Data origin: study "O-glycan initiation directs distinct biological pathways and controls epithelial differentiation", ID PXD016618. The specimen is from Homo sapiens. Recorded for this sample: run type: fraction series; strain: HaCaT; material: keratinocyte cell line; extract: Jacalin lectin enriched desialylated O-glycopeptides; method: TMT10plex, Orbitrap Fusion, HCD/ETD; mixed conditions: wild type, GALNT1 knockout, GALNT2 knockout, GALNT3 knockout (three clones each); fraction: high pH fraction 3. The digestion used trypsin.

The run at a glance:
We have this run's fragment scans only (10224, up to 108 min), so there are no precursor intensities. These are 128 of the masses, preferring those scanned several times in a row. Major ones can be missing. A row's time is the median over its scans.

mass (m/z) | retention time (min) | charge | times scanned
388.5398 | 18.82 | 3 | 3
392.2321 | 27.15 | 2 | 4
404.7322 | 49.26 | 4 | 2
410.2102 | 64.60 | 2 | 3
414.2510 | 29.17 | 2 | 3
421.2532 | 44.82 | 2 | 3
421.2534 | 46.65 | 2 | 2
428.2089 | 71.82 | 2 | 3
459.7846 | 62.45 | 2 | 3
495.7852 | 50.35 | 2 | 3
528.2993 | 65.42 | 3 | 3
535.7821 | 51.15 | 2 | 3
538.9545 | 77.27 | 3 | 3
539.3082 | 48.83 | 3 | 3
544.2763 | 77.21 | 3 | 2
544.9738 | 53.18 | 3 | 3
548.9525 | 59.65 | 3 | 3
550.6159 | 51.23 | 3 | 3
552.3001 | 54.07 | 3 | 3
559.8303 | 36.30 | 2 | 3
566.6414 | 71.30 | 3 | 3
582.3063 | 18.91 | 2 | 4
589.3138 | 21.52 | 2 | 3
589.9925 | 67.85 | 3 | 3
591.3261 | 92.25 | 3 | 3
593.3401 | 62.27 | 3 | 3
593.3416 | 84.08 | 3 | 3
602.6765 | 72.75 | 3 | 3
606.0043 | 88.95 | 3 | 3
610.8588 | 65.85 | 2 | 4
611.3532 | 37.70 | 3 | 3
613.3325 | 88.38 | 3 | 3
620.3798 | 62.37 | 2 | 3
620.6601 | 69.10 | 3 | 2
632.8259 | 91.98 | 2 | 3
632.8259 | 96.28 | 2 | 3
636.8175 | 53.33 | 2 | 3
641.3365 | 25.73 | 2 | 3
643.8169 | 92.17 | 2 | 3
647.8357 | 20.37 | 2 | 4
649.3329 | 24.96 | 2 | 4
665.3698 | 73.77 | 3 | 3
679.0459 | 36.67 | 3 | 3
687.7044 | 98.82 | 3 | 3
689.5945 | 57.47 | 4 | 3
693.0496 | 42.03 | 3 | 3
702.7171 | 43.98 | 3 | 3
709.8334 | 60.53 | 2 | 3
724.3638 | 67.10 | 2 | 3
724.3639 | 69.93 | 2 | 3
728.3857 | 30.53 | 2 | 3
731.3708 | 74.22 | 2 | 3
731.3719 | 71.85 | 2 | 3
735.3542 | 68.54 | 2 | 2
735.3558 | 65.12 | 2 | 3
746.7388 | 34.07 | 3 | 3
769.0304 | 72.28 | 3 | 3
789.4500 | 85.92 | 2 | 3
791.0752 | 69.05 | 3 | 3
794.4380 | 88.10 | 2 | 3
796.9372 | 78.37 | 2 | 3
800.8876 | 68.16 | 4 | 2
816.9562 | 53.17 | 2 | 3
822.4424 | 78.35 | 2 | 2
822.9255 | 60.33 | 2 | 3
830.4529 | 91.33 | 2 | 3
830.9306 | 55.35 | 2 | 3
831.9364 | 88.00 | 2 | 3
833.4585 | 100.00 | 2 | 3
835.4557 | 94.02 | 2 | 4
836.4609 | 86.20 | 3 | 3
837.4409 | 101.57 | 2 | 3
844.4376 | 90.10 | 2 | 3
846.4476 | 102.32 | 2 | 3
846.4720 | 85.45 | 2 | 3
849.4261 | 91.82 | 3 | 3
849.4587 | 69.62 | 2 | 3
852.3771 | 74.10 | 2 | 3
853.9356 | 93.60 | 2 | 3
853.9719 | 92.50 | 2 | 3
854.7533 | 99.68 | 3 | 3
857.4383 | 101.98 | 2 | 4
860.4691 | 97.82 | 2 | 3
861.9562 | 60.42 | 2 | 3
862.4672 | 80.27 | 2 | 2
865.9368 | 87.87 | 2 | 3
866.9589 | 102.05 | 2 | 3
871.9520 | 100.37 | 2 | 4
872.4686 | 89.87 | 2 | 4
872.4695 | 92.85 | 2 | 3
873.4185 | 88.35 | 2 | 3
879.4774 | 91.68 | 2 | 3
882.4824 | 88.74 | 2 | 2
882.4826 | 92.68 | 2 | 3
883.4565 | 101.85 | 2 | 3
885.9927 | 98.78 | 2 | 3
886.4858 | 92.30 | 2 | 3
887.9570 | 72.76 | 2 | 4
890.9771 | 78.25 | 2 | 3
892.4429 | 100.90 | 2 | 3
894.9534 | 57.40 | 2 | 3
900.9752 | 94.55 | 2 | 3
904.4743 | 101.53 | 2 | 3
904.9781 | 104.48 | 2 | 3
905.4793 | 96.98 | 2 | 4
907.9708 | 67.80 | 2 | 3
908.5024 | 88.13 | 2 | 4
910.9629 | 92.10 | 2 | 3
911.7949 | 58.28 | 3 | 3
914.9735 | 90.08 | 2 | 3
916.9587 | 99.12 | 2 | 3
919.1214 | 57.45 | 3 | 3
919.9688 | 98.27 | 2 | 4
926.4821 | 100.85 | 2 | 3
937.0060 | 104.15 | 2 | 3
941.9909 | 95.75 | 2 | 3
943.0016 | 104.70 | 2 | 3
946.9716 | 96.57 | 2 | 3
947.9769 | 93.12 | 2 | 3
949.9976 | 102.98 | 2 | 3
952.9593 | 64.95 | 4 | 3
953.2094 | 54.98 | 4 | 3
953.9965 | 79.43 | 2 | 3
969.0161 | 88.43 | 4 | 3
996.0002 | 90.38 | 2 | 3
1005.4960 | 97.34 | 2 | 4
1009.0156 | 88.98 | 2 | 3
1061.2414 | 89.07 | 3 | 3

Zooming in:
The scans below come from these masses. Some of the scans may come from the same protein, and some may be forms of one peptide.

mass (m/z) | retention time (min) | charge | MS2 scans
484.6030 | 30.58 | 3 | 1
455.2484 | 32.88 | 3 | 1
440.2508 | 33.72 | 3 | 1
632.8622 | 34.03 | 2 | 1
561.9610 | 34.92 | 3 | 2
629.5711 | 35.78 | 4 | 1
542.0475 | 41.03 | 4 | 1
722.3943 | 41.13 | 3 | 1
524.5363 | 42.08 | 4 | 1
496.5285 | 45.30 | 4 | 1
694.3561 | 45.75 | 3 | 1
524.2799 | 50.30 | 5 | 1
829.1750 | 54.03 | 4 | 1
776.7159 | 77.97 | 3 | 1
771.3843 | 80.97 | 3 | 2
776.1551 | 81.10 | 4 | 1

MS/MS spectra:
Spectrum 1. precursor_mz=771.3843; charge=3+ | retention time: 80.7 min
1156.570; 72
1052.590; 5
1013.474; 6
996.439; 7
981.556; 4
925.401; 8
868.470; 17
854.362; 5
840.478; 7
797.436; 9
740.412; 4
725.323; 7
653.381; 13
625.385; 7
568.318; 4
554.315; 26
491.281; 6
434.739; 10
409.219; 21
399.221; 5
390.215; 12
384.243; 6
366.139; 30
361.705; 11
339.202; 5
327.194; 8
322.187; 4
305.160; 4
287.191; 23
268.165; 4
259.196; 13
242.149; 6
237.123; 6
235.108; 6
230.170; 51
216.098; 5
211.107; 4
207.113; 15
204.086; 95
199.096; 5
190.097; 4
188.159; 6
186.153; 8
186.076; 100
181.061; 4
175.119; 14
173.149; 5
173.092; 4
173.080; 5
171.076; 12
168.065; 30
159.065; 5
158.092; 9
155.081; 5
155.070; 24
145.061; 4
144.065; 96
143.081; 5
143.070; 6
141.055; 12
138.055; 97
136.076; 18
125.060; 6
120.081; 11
Peaks accounted for:
precursor²⁺	1156.57
whole tag	230.17
b4	554.32
b1	287.19
y3	409.22
Imm-Y	136.08
b8	868.47
y1	175.12
a1	259.20
b5	653.38
Imm-F	120.08
y1-NH3	158.09
b7	797.44
y8	925.40
y6	725.32
y9	996.44
a5	625.39
a8	840.48
y20²⁺	1013.47
internal GAL	242.15
b2	384.24
b10	1052.59
y7	854.36
internal SGA	216.10
b9	981.56
b6	740.41
y2-NH3	305.16
y2	322.19
Putative peptide: (+229.16)-GPP(+15.99)GVSGALATYAAENSDSFR
Confidence: 75%
Alternatives: nothing close

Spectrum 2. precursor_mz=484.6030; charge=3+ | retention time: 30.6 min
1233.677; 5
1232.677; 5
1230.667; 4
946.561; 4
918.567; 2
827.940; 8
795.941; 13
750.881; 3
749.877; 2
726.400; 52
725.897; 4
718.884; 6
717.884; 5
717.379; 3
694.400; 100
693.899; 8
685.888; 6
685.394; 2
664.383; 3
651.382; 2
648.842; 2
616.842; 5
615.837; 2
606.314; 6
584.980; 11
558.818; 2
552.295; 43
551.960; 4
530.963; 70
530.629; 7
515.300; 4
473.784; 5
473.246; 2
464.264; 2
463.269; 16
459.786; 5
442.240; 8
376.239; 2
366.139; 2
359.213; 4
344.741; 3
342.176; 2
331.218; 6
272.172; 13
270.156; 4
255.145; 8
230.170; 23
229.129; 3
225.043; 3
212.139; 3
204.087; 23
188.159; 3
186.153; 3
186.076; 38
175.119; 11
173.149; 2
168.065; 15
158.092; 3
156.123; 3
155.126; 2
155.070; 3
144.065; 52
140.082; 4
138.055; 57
Peaks accounted for:
precursor²⁺	726.40
whole tag	230.17
precursor-CH4SO³⁺	463.27
y2	272.17
y1	175.12
y2-NH3	255.15
y4-CH4SO	442.24
a1	331.22
b4²⁺	473.78
b4	946.56
b1	359.21
y1-NH3	158.09
a4	918.57
y3-NH3	342.18
Putative peptide: (+229.16)-EK(+229.16)TEM(+15.99)SPR
Confidence: 90%
Alternatives: nothing close

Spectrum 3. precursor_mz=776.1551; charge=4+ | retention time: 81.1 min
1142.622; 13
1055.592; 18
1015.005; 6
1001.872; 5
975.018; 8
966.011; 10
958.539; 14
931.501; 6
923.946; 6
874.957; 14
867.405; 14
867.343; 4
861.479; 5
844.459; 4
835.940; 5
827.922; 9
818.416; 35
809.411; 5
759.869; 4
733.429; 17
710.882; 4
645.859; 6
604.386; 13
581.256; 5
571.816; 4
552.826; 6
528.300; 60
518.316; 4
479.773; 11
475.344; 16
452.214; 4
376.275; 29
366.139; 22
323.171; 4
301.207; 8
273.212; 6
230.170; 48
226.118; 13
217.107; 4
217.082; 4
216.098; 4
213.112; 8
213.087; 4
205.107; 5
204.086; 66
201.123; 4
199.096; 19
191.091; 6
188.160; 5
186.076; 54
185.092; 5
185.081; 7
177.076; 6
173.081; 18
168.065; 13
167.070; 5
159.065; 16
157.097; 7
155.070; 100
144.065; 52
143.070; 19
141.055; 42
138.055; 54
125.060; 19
Peaks accounted for:
y7²⁺	528.30
whole tag	230.17
b11-H3PO4²⁺	818.42
y1	376.28
y7	1055.59
y4	733.43
y2	475.34
b11²⁺	867.41
y6	958.54
b12-H3PO4²⁺	874.96
y3	604.39
y8	1142.62
y6²⁺	479.77
b1	301.21
b14-H3PO4²⁺	975.02
b13-H3PO4²⁺	931.50
b8-H3PO4²⁺	645.86
b12²⁺	923.95
b14-H2O²⁺	1015.01
b6-H3PO4²⁺	552.83
a1	273.21
internal PPQEE	581.26
y5	861.48
internal PPQ	323.17
internal PPQE	452.21
b5²⁺	518.32
y8²⁺	571.82
y5-NH3	844.46
Putative peptide: (+229.16)-AFK(+229.16)TES(+79.97)GEETDLISPPQEEVK(+229.16)
Confidence: 80%
Alternatives: (+229.16)-AFK(+229.16)T(+79.97)ESGEETDLISPPQEEVK(+229.16) (prob. 15%)
These differ only in where the modification sits.

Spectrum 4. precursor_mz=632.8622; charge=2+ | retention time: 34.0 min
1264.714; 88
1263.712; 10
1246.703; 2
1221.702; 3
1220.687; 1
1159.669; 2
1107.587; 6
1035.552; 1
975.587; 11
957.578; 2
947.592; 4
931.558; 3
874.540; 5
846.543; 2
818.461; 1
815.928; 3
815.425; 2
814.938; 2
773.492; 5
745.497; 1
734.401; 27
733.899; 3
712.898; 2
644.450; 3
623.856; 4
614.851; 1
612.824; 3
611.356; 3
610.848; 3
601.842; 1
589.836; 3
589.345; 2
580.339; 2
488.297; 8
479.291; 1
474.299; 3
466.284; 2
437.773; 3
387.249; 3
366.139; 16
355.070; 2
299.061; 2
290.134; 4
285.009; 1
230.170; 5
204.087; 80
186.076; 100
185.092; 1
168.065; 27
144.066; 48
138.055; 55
Peaks accounted for:
precursor	1264.71
b5	975.59
b5²⁺	488.30
b3	773.49
whole tag	230.17
b4	874.54
precursor-H2O²⁺	623.86
a5	947.59
y3	290.13
b2	644.45
b4²⁺	437.77
b5-H2O	957.58
b7²⁺	580.34
b7	1159.67
a4	846.54
a3	745.50
b5-H2O²⁺	479.29
Putative peptide: (+229.16)-GK(+229.16)ETTPSS
Confidence: 65%
Alternatives: nothing close

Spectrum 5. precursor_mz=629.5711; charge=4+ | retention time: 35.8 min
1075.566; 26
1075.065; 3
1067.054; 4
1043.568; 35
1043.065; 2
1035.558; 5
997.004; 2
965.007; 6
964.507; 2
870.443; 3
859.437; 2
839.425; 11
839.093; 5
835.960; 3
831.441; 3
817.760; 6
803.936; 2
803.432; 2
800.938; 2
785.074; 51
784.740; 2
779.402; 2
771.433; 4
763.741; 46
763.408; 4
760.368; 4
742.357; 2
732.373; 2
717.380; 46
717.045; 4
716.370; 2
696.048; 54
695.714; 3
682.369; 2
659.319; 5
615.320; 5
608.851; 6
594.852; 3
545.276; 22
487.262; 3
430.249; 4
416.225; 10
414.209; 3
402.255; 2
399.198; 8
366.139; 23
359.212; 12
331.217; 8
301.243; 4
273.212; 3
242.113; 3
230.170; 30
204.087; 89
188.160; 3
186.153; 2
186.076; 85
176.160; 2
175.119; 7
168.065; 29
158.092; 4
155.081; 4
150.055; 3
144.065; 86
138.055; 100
Peaks accounted for:
ox HexNAc fragment	138.06
ox HexNAc	204.09
ox HexNAc fragment	144.07
ox HexNAc-H2O	186.08
Y1³⁺	785.07
Y0³⁺	717.38
whole tag	230.17
ox HexNAc-2H2O	168.07
Y0²⁺	1075.57
ox HexHexNAc	366.14
b3	545.28
b1	359.21
precursor³⁺ iso1	839.43
y4	416.23
y4-NH3	399.20
a1	331.22
y1	175.12
b7²⁺	608.85
b4	659.32
precursor³⁺	839.09
y6	615.32
y13-CH4SO²⁺	771.43
b2	430.25
y1-NH3	158.09
b5	760.37
internal PG	155.08
a6	831.44
y5	487.26
y9-CH4SO	870.44
internal PGS	242.11
b5-H2O	742.36
y7	716.37
y13²⁺ iso1	803.94
b6	859.44
a2	402.26
y13²⁺	803.43
b8²⁺	682.37
a5	732.37
Putative peptide: (+229.16)-EADNTVK(+229.16)M(+15.99)ATQAPGSR + O-linked sugar of composition HexNAc1Hex1 (+365.132 Da) (site open)
Confidence: 90%
Alternatives: nothing close

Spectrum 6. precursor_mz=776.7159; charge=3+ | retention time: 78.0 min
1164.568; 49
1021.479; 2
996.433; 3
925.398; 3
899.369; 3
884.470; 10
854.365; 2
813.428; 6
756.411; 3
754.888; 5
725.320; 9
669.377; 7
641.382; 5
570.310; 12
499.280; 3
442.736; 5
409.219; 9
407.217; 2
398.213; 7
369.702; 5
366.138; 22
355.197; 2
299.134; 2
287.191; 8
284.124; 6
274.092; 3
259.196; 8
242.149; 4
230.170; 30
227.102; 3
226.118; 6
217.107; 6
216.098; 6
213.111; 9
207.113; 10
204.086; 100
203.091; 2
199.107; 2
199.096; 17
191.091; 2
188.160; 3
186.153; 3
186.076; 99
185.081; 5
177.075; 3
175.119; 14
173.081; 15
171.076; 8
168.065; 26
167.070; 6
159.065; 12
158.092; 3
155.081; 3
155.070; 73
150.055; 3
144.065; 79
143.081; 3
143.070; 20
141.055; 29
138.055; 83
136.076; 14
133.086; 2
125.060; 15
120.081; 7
Peaks accounted for:
precursor²⁺	1164.57
whole tag	230.17
Imm-Y	136.08
y1	175.12
b4	570.31
b8	884.47
y3	409.22
y6	725.32
b1	287.19
a1	259.20
b5	669.38
Imm-F	120.08
b7	813.43
a5	641.38
y8	925.40
y1-NH3	158.09
y9	996.43
b6	756.41
y20²⁺	1021.48
y7	854.37
Putative peptide: (+229.16)-GP(+15.99)P(+15.99)GVSGALATYAAENSDSFR
Confidence: 40%
Alternatives: nothing close

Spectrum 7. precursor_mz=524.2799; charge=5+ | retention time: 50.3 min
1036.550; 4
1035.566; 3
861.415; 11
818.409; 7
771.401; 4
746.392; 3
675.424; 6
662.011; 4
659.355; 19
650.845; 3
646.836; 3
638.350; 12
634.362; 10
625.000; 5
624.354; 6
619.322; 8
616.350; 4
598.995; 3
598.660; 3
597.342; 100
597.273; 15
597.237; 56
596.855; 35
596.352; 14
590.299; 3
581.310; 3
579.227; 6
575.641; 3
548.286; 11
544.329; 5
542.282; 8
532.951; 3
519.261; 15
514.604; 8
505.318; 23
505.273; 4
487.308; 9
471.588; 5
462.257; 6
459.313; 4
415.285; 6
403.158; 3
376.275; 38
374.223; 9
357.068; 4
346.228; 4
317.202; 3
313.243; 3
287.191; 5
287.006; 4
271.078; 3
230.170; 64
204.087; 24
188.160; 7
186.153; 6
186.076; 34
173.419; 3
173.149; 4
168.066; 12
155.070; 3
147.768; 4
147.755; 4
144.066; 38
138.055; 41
Peaks accounted for:
whole tag	230.17
y1	376.28
y2	505.32
b5	659.36
b9²⁺	638.35
b12³⁺	548.29
b7	861.42
y3	634.36
b3	487.31
b2	374.22
b14³⁺	619.32
b11³⁺	514.60
b10³⁺	471.59
b1	287.19
b4	544.33
y3-H2O	616.35
a2	346.23
b11²⁺	771.40
a3	459.31
b15³⁺	662.01
b6	746.39
b13³⁺	581.31
Putative peptide: (+229.16)-GSLGDSDGK(+229.16)HETVNQEEK(+229.16)
Confidence: 99%
Alternatives: nothing close

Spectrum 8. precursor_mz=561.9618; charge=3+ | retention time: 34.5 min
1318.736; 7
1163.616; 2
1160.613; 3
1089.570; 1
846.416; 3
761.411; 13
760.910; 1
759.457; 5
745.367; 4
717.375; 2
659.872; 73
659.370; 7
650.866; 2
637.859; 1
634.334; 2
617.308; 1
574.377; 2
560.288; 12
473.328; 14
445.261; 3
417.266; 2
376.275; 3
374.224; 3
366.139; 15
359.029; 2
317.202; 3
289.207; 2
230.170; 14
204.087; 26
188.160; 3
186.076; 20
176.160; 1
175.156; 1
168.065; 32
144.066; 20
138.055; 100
Peaks accounted for:
ox HexNAc fragment	138.06
Y0²⁺	659.87
ox HexNAc-2H2O	168.07
ox HexNAc	204.09
ox HexNAc-H2O	186.08
ox HexNAc fragment	144.07
ox HexHexNAc	366.14
whole tag	230.17
y2	473.33
Y1²⁺	761.41
b4	560.29
Y0	1318.74
y5	759.46
b6	745.37
b1	317.20
y1	376.28
b3	445.26
b7	846.42
b2	374.22
a1	289.21
a3	417.27
y3	574.38
a6	717.38
b5	617.31
Putative peptide: (+229.16)-SGADGQTPK(+229.16) and O-linked sugar of composition HexNAc1Hex1 (+365.132 Da), position not fixed by the fragments
Confidence: 90%
Alternatives: nothing close

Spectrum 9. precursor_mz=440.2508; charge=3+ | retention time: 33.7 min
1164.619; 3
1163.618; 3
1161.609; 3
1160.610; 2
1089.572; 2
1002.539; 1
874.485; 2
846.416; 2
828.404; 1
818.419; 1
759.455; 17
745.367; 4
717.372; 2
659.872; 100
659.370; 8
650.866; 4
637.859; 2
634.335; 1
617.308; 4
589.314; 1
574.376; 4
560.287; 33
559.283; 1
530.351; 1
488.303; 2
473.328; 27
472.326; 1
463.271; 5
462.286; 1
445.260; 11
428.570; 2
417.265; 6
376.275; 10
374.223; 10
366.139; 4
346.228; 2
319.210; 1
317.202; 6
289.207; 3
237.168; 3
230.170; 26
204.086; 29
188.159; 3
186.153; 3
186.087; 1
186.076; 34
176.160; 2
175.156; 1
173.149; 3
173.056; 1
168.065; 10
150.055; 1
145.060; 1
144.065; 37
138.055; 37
Peaks accounted for:
precursor²⁺	659.87
b4	560.29
y2	473.33
whole tag	230.17
y5	759.46
b3	445.26
y1	376.28
b2	374.22
b1	317.20
a3	417.27
b6	745.37
b5	617.31
y3	574.38
a1	289.21
y2²⁺	237.17
b7	846.42
a6	717.37
y6	874.49
a2	346.23
b7-H2O	828.40
a7	818.42
a5	589.31
y8	1002.54
Putative peptide: (+229.16)-SGADGQTPK(+229.16)
Confidence: 99%
Alternatives: nothing close

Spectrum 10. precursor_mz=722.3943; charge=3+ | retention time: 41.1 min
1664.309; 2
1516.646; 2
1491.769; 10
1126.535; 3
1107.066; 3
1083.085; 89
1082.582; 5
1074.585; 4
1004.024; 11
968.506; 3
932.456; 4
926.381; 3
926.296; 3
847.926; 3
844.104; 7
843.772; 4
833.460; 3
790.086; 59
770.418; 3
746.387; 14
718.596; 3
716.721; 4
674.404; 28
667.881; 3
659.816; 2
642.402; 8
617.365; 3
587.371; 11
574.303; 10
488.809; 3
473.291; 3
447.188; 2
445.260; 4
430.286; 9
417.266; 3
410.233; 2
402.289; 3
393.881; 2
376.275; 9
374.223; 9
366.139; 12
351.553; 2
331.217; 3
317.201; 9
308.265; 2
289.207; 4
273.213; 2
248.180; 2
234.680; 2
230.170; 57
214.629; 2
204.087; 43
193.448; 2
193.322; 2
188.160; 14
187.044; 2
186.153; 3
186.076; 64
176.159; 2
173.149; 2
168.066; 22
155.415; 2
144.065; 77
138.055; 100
Peaks accounted for:
precursor²⁺	1083.09
whole tag	230.17
y4	674.40
b10²⁺	746.39
y3	587.37
b10	1491.77
b4	574.30
b2	374.22
b1	317.20
y1	376.28
a1	289.21
b3	445.26
b7	932.46
precursor-NH3³⁺	716.72
y7²⁺	617.37
y8²⁺	667.88
y2-NH3	473.29
a3	417.27
Putative peptide: (+229.16)-SGAEEQTSK(+229.16)DSPNK(+229.16)
Confidence: 99%
Alternatives: nothing close

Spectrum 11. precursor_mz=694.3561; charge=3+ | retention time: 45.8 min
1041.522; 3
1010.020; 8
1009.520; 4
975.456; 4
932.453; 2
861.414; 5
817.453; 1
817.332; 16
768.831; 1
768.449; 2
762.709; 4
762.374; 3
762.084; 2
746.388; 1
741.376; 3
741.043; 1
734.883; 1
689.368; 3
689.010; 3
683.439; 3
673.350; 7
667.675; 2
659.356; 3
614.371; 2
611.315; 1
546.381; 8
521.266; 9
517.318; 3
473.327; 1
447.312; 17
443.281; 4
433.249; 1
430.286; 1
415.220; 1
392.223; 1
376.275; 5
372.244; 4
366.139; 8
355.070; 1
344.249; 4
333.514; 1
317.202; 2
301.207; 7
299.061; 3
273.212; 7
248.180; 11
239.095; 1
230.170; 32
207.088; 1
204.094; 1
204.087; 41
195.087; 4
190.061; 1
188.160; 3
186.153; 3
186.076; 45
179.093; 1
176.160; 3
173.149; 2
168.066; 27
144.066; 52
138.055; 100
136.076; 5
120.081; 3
Peaks accounted for:
whole tag	230.17
y2	447.31
y3	546.38
b1	301.21
a1	273.21
y1	376.28
Imm-Y	136.08
b2	372.24
a2	344.25
b3	443.28
y4	683.44
b5	659.36
y2-NH3	430.29
b6	746.39
y8²⁺	611.32
Putative peptide: (+229.16)-AAASESNNYM(+15.99)NHVAK(+229.16)
Confidence: 90%
Alternatives: nothing close

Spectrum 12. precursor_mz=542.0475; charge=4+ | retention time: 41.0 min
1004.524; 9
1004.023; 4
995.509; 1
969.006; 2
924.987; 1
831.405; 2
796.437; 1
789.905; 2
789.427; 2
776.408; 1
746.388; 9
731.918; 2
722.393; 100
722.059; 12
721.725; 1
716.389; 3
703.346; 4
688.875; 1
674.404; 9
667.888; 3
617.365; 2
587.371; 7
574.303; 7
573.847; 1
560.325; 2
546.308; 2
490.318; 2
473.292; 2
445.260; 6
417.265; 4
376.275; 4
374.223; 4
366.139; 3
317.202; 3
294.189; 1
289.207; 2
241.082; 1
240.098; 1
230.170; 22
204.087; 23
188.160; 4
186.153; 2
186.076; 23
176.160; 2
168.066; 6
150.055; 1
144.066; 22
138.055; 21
Same neutral mass as scan 10, in a different charge state and at about the same time. Shared peaks include scan 10's b3, b4, b10²⁺, y1, y3, y4, y7²⁺ and y8²⁺.
Peaks accounted for:
precursor³⁺	722.39
whole tag	230.17
y4	674.40
b10²⁺	746.39
b4	574.30
y3	587.37
b3	445.26
b5	703.35
b2	374.22
a3	417.27
y1	376.28
b1	317.20
y8²⁺	667.89
b11²⁺	789.91
a4	546.31
y2	490.32
a1	289.21
y7²⁺	617.37
internal SK(+229.16)D	560.33
b6	831.41
y5	789.43
y9²⁺	731.92
y2-NH3	473.29
y13²⁺	924.99
y3²⁺	294.19
y10²⁺	796.44
y6²⁺	573.85
b9²⁺	688.88
Putative peptide: (+229.16)-SGAEEQTSK(+229.16)DSPNK(+229.16)
Confidence: 99%
Alternatives: nothing close

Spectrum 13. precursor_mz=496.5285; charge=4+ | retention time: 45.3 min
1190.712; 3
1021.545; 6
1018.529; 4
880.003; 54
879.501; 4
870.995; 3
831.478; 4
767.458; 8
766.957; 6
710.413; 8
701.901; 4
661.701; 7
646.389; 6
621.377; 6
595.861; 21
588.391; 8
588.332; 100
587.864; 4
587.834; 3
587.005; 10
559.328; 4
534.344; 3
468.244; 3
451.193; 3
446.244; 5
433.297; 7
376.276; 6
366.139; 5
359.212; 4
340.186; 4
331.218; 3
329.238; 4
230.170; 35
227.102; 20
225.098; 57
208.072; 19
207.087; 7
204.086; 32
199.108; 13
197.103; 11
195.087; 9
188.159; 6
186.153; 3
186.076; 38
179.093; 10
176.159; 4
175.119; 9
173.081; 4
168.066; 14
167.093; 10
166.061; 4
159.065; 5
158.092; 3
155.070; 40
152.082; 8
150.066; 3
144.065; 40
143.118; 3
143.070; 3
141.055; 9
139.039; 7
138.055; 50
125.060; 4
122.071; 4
Peaks accounted for:
b2	225.10
y12²⁺	880.00
whole tag	230.17
y7²⁺	595.86
a2	197.10
y12³⁺	587.01
y10²⁺ iso1	767.46
y9²⁺	710.41
y2	433.30
precursor³⁺	661.70
b2-H2O	207.09
y8²⁺	646.39
y1	376.28
y10²⁺	766.96
y4	621.38
internal PEL	340.19
y9-NH3²⁺	701.90
y11²⁺	831.48
b4	451.19
y3	534.34
y7	1190.71
y12-H2O²⁺	871.00
internal PELQ	468.24
Putative peptide: SHPELQTPK(+229.16)DSTGK(+229.16)
Confidence: 99%
Alternatives: nothing close

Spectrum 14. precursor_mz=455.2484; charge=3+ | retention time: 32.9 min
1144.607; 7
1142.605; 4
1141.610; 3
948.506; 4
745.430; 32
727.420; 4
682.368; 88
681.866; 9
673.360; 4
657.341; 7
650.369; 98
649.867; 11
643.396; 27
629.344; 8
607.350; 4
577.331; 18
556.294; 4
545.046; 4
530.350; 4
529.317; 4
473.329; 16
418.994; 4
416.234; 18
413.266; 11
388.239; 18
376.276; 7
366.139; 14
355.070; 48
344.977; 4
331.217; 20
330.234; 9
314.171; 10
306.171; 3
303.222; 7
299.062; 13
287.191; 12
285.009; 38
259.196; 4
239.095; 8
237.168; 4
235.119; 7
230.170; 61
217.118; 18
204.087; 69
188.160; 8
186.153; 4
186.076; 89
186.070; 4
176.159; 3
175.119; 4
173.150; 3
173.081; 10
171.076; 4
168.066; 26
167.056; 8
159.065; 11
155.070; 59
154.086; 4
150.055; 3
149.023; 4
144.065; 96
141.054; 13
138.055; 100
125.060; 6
Peaks accounted for:
precursor²⁺	682.37
whole tag	230.17
y4	643.40
b2	416.23
a2	388.24
y2	473.33
b1	287.19
b5-CH4SO	657.34
y1	376.28
y2²⁺	237.17
b4-CH4SO	556.29
a1	259.20
y5-NH3	727.42
y3	530.35
y7	948.51
Putative peptide: (+229.16)-GEM(+15.99)GTP(+15.99)GPK(+229.16)
Confidence: 40%
Alternatives: nothing close

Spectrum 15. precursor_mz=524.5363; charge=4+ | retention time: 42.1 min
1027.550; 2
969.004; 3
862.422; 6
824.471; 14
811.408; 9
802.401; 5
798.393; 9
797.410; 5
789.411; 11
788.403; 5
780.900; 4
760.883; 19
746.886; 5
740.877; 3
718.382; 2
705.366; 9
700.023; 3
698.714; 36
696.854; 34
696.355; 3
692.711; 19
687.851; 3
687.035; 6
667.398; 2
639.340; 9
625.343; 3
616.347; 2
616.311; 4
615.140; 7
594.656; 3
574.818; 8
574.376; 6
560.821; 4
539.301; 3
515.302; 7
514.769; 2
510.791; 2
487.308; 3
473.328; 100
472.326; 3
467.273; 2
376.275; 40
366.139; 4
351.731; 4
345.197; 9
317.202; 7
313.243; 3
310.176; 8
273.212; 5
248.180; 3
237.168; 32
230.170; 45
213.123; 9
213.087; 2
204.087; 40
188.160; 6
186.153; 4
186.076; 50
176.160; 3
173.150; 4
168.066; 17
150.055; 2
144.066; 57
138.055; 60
Peaks accounted for:
y2	473.33
whole tag	230.17
y1	376.28
precursor³⁺	698.71
b10²⁺	696.85
y2²⁺	237.17
b11²⁺	760.88
b1	345.20
b9²⁺	639.34
b12²⁺	811.41
b8²⁺	574.82
a1	317.20
y3	574.38
b12-H2O²⁺	802.40
b7²⁺	539.30
b10-H2O²⁺	687.85
b6²⁺	510.79
b5²⁺	467.27
Putative peptide: (+229.16)-DGSSK(+229.16)SGAEDQTPK(+229.16) at M+1
Confidence: 99%
Alternatives: nothing close

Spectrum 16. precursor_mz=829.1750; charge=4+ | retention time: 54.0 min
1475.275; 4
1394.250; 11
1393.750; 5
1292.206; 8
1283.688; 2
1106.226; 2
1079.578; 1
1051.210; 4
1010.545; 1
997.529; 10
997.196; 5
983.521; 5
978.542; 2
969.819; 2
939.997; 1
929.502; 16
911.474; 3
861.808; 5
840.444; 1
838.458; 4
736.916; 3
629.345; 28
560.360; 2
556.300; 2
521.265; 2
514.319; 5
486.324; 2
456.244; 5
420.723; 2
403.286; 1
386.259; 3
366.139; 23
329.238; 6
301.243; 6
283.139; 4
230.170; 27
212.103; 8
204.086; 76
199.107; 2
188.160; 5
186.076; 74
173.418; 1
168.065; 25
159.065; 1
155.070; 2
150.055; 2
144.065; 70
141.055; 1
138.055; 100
Peaks accounted for:
ox HexNAc fragment	138.06
ox HexNAc	204.09
ox HexNAc-H2O	186.08
ox HexNAc fragment	144.07
b4	629.35
whole tag	230.17
ox HexNAc-2H2O	168.07
ox HexHexNAc	366.14
Y1²⁺ iso1	1394.25
Y0²⁺	1292.21
internal PN	212.10
a1	301.24
b1	329.24
Y1²⁺	1393.75
b3	514.32
Y0³⁺	861.81
internal PNA	283.14
b7	911.47
y11²⁺	736.92
b2	386.26
a3	486.32
internal TP	199.11
y3	560.36
b6	840.44
b8	1010.55
Putative peptide: (+229.16)-VGQDPNAVTPEQLTTSRPSK(+229.16) and O-linked sugar of composition HexNAc2Hex2 (+730.264 Da), position not fixed by the fragments
Confidence: 90%
Alternatives: nothing close

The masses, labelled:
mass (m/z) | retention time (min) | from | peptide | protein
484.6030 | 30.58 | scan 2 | (+229.16)-EK(+229.16)TEM(+15.99)SPR | FGFBP1
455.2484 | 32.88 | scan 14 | (+229.16)-GEM(+15.99)GTP(+15.99)GPK(+229.16) (only a guess) | COL17A1, if the peptide is right
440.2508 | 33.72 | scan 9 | (+229.16)-SGADGQTPK(+229.16) | TGOLN2
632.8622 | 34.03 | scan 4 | (+229.16)-GK(+229.16)ETTPSS (uncertain) | FGFBP1, if the peptide is right
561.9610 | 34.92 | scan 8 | (+229.16)-SGADGQTPK(+229.16) plus O-linked sugar of composition HexNAc1Hex1 (+365.132 Da), site not determined | TGOLN2
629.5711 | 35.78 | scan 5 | (+229.16)-EADNTVK(+229.16)M(+15.99)ATQAPGSR + O-linked sugar of composition HexNAc1Hex1 (+365.132 Da) (site open) | EFNB1
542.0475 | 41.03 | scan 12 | (+229.16)-SGAEEQTSK(+229.16)DSPNK(+229.16) | TGOLN2
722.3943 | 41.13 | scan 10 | (+229.16)-SGAEEQTSK(+229.16)DSPNK(+229.16) | TGOLN2
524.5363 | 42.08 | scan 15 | (+229.16)-DGSSK(+229.16)SGAEDQTPK(+229.16) at M+1 | TGOLN2
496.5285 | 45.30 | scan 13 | SHPELQTPK(+229.16)DSTGK(+229.16) | TGOLN2
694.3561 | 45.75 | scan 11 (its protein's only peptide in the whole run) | (+229.16)-AAASESNNYM(+15.99)NHVAK(+229.16) | GLCE (rests on one peptide)
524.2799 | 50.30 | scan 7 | (+229.16)-GSLGDSDGK(+229.16)HETVNQEEK(+229.16) | EFNB1
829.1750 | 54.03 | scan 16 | (+229.16)-VGQDPNAVTPEQLTTSRPSK(+229.16) with O-linked sugar of composition HexNAc2Hex2 (+730.264 Da) (unlocalised) | EFNB1
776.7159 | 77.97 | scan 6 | (+229.16)-GP(+15.99)P(+15.99)GVSGALATYAAENSDSFR (only a guess) | COL17A1, if the peptide is right
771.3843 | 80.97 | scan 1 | (+229.16)-GPP(+15.99)GVSGALATYAAENSDSFR (uncertain) | COL17A1, if the peptide is right
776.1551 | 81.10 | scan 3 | (+229.16)-AFK(+229.16)TES(+79.97)GEETDLISPPQEEVK(+229.16) (site uncertain) | TGOLN2

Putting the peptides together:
- Scans 3, 8, 9, 10, 12, 13 and 15: 5 peptides of Trans-Golgi network integral membrane protein 2 (TGOLN2, O43493). These scans cover residues 126-139, 182-204, 238-251 and 293-313 of its 437 residues.
- Scans 5, 7 and 16: 3 peptides of Ephrin-B1 (EFNB1, P98172). These scans cover residues 164-217 of its 346 residues.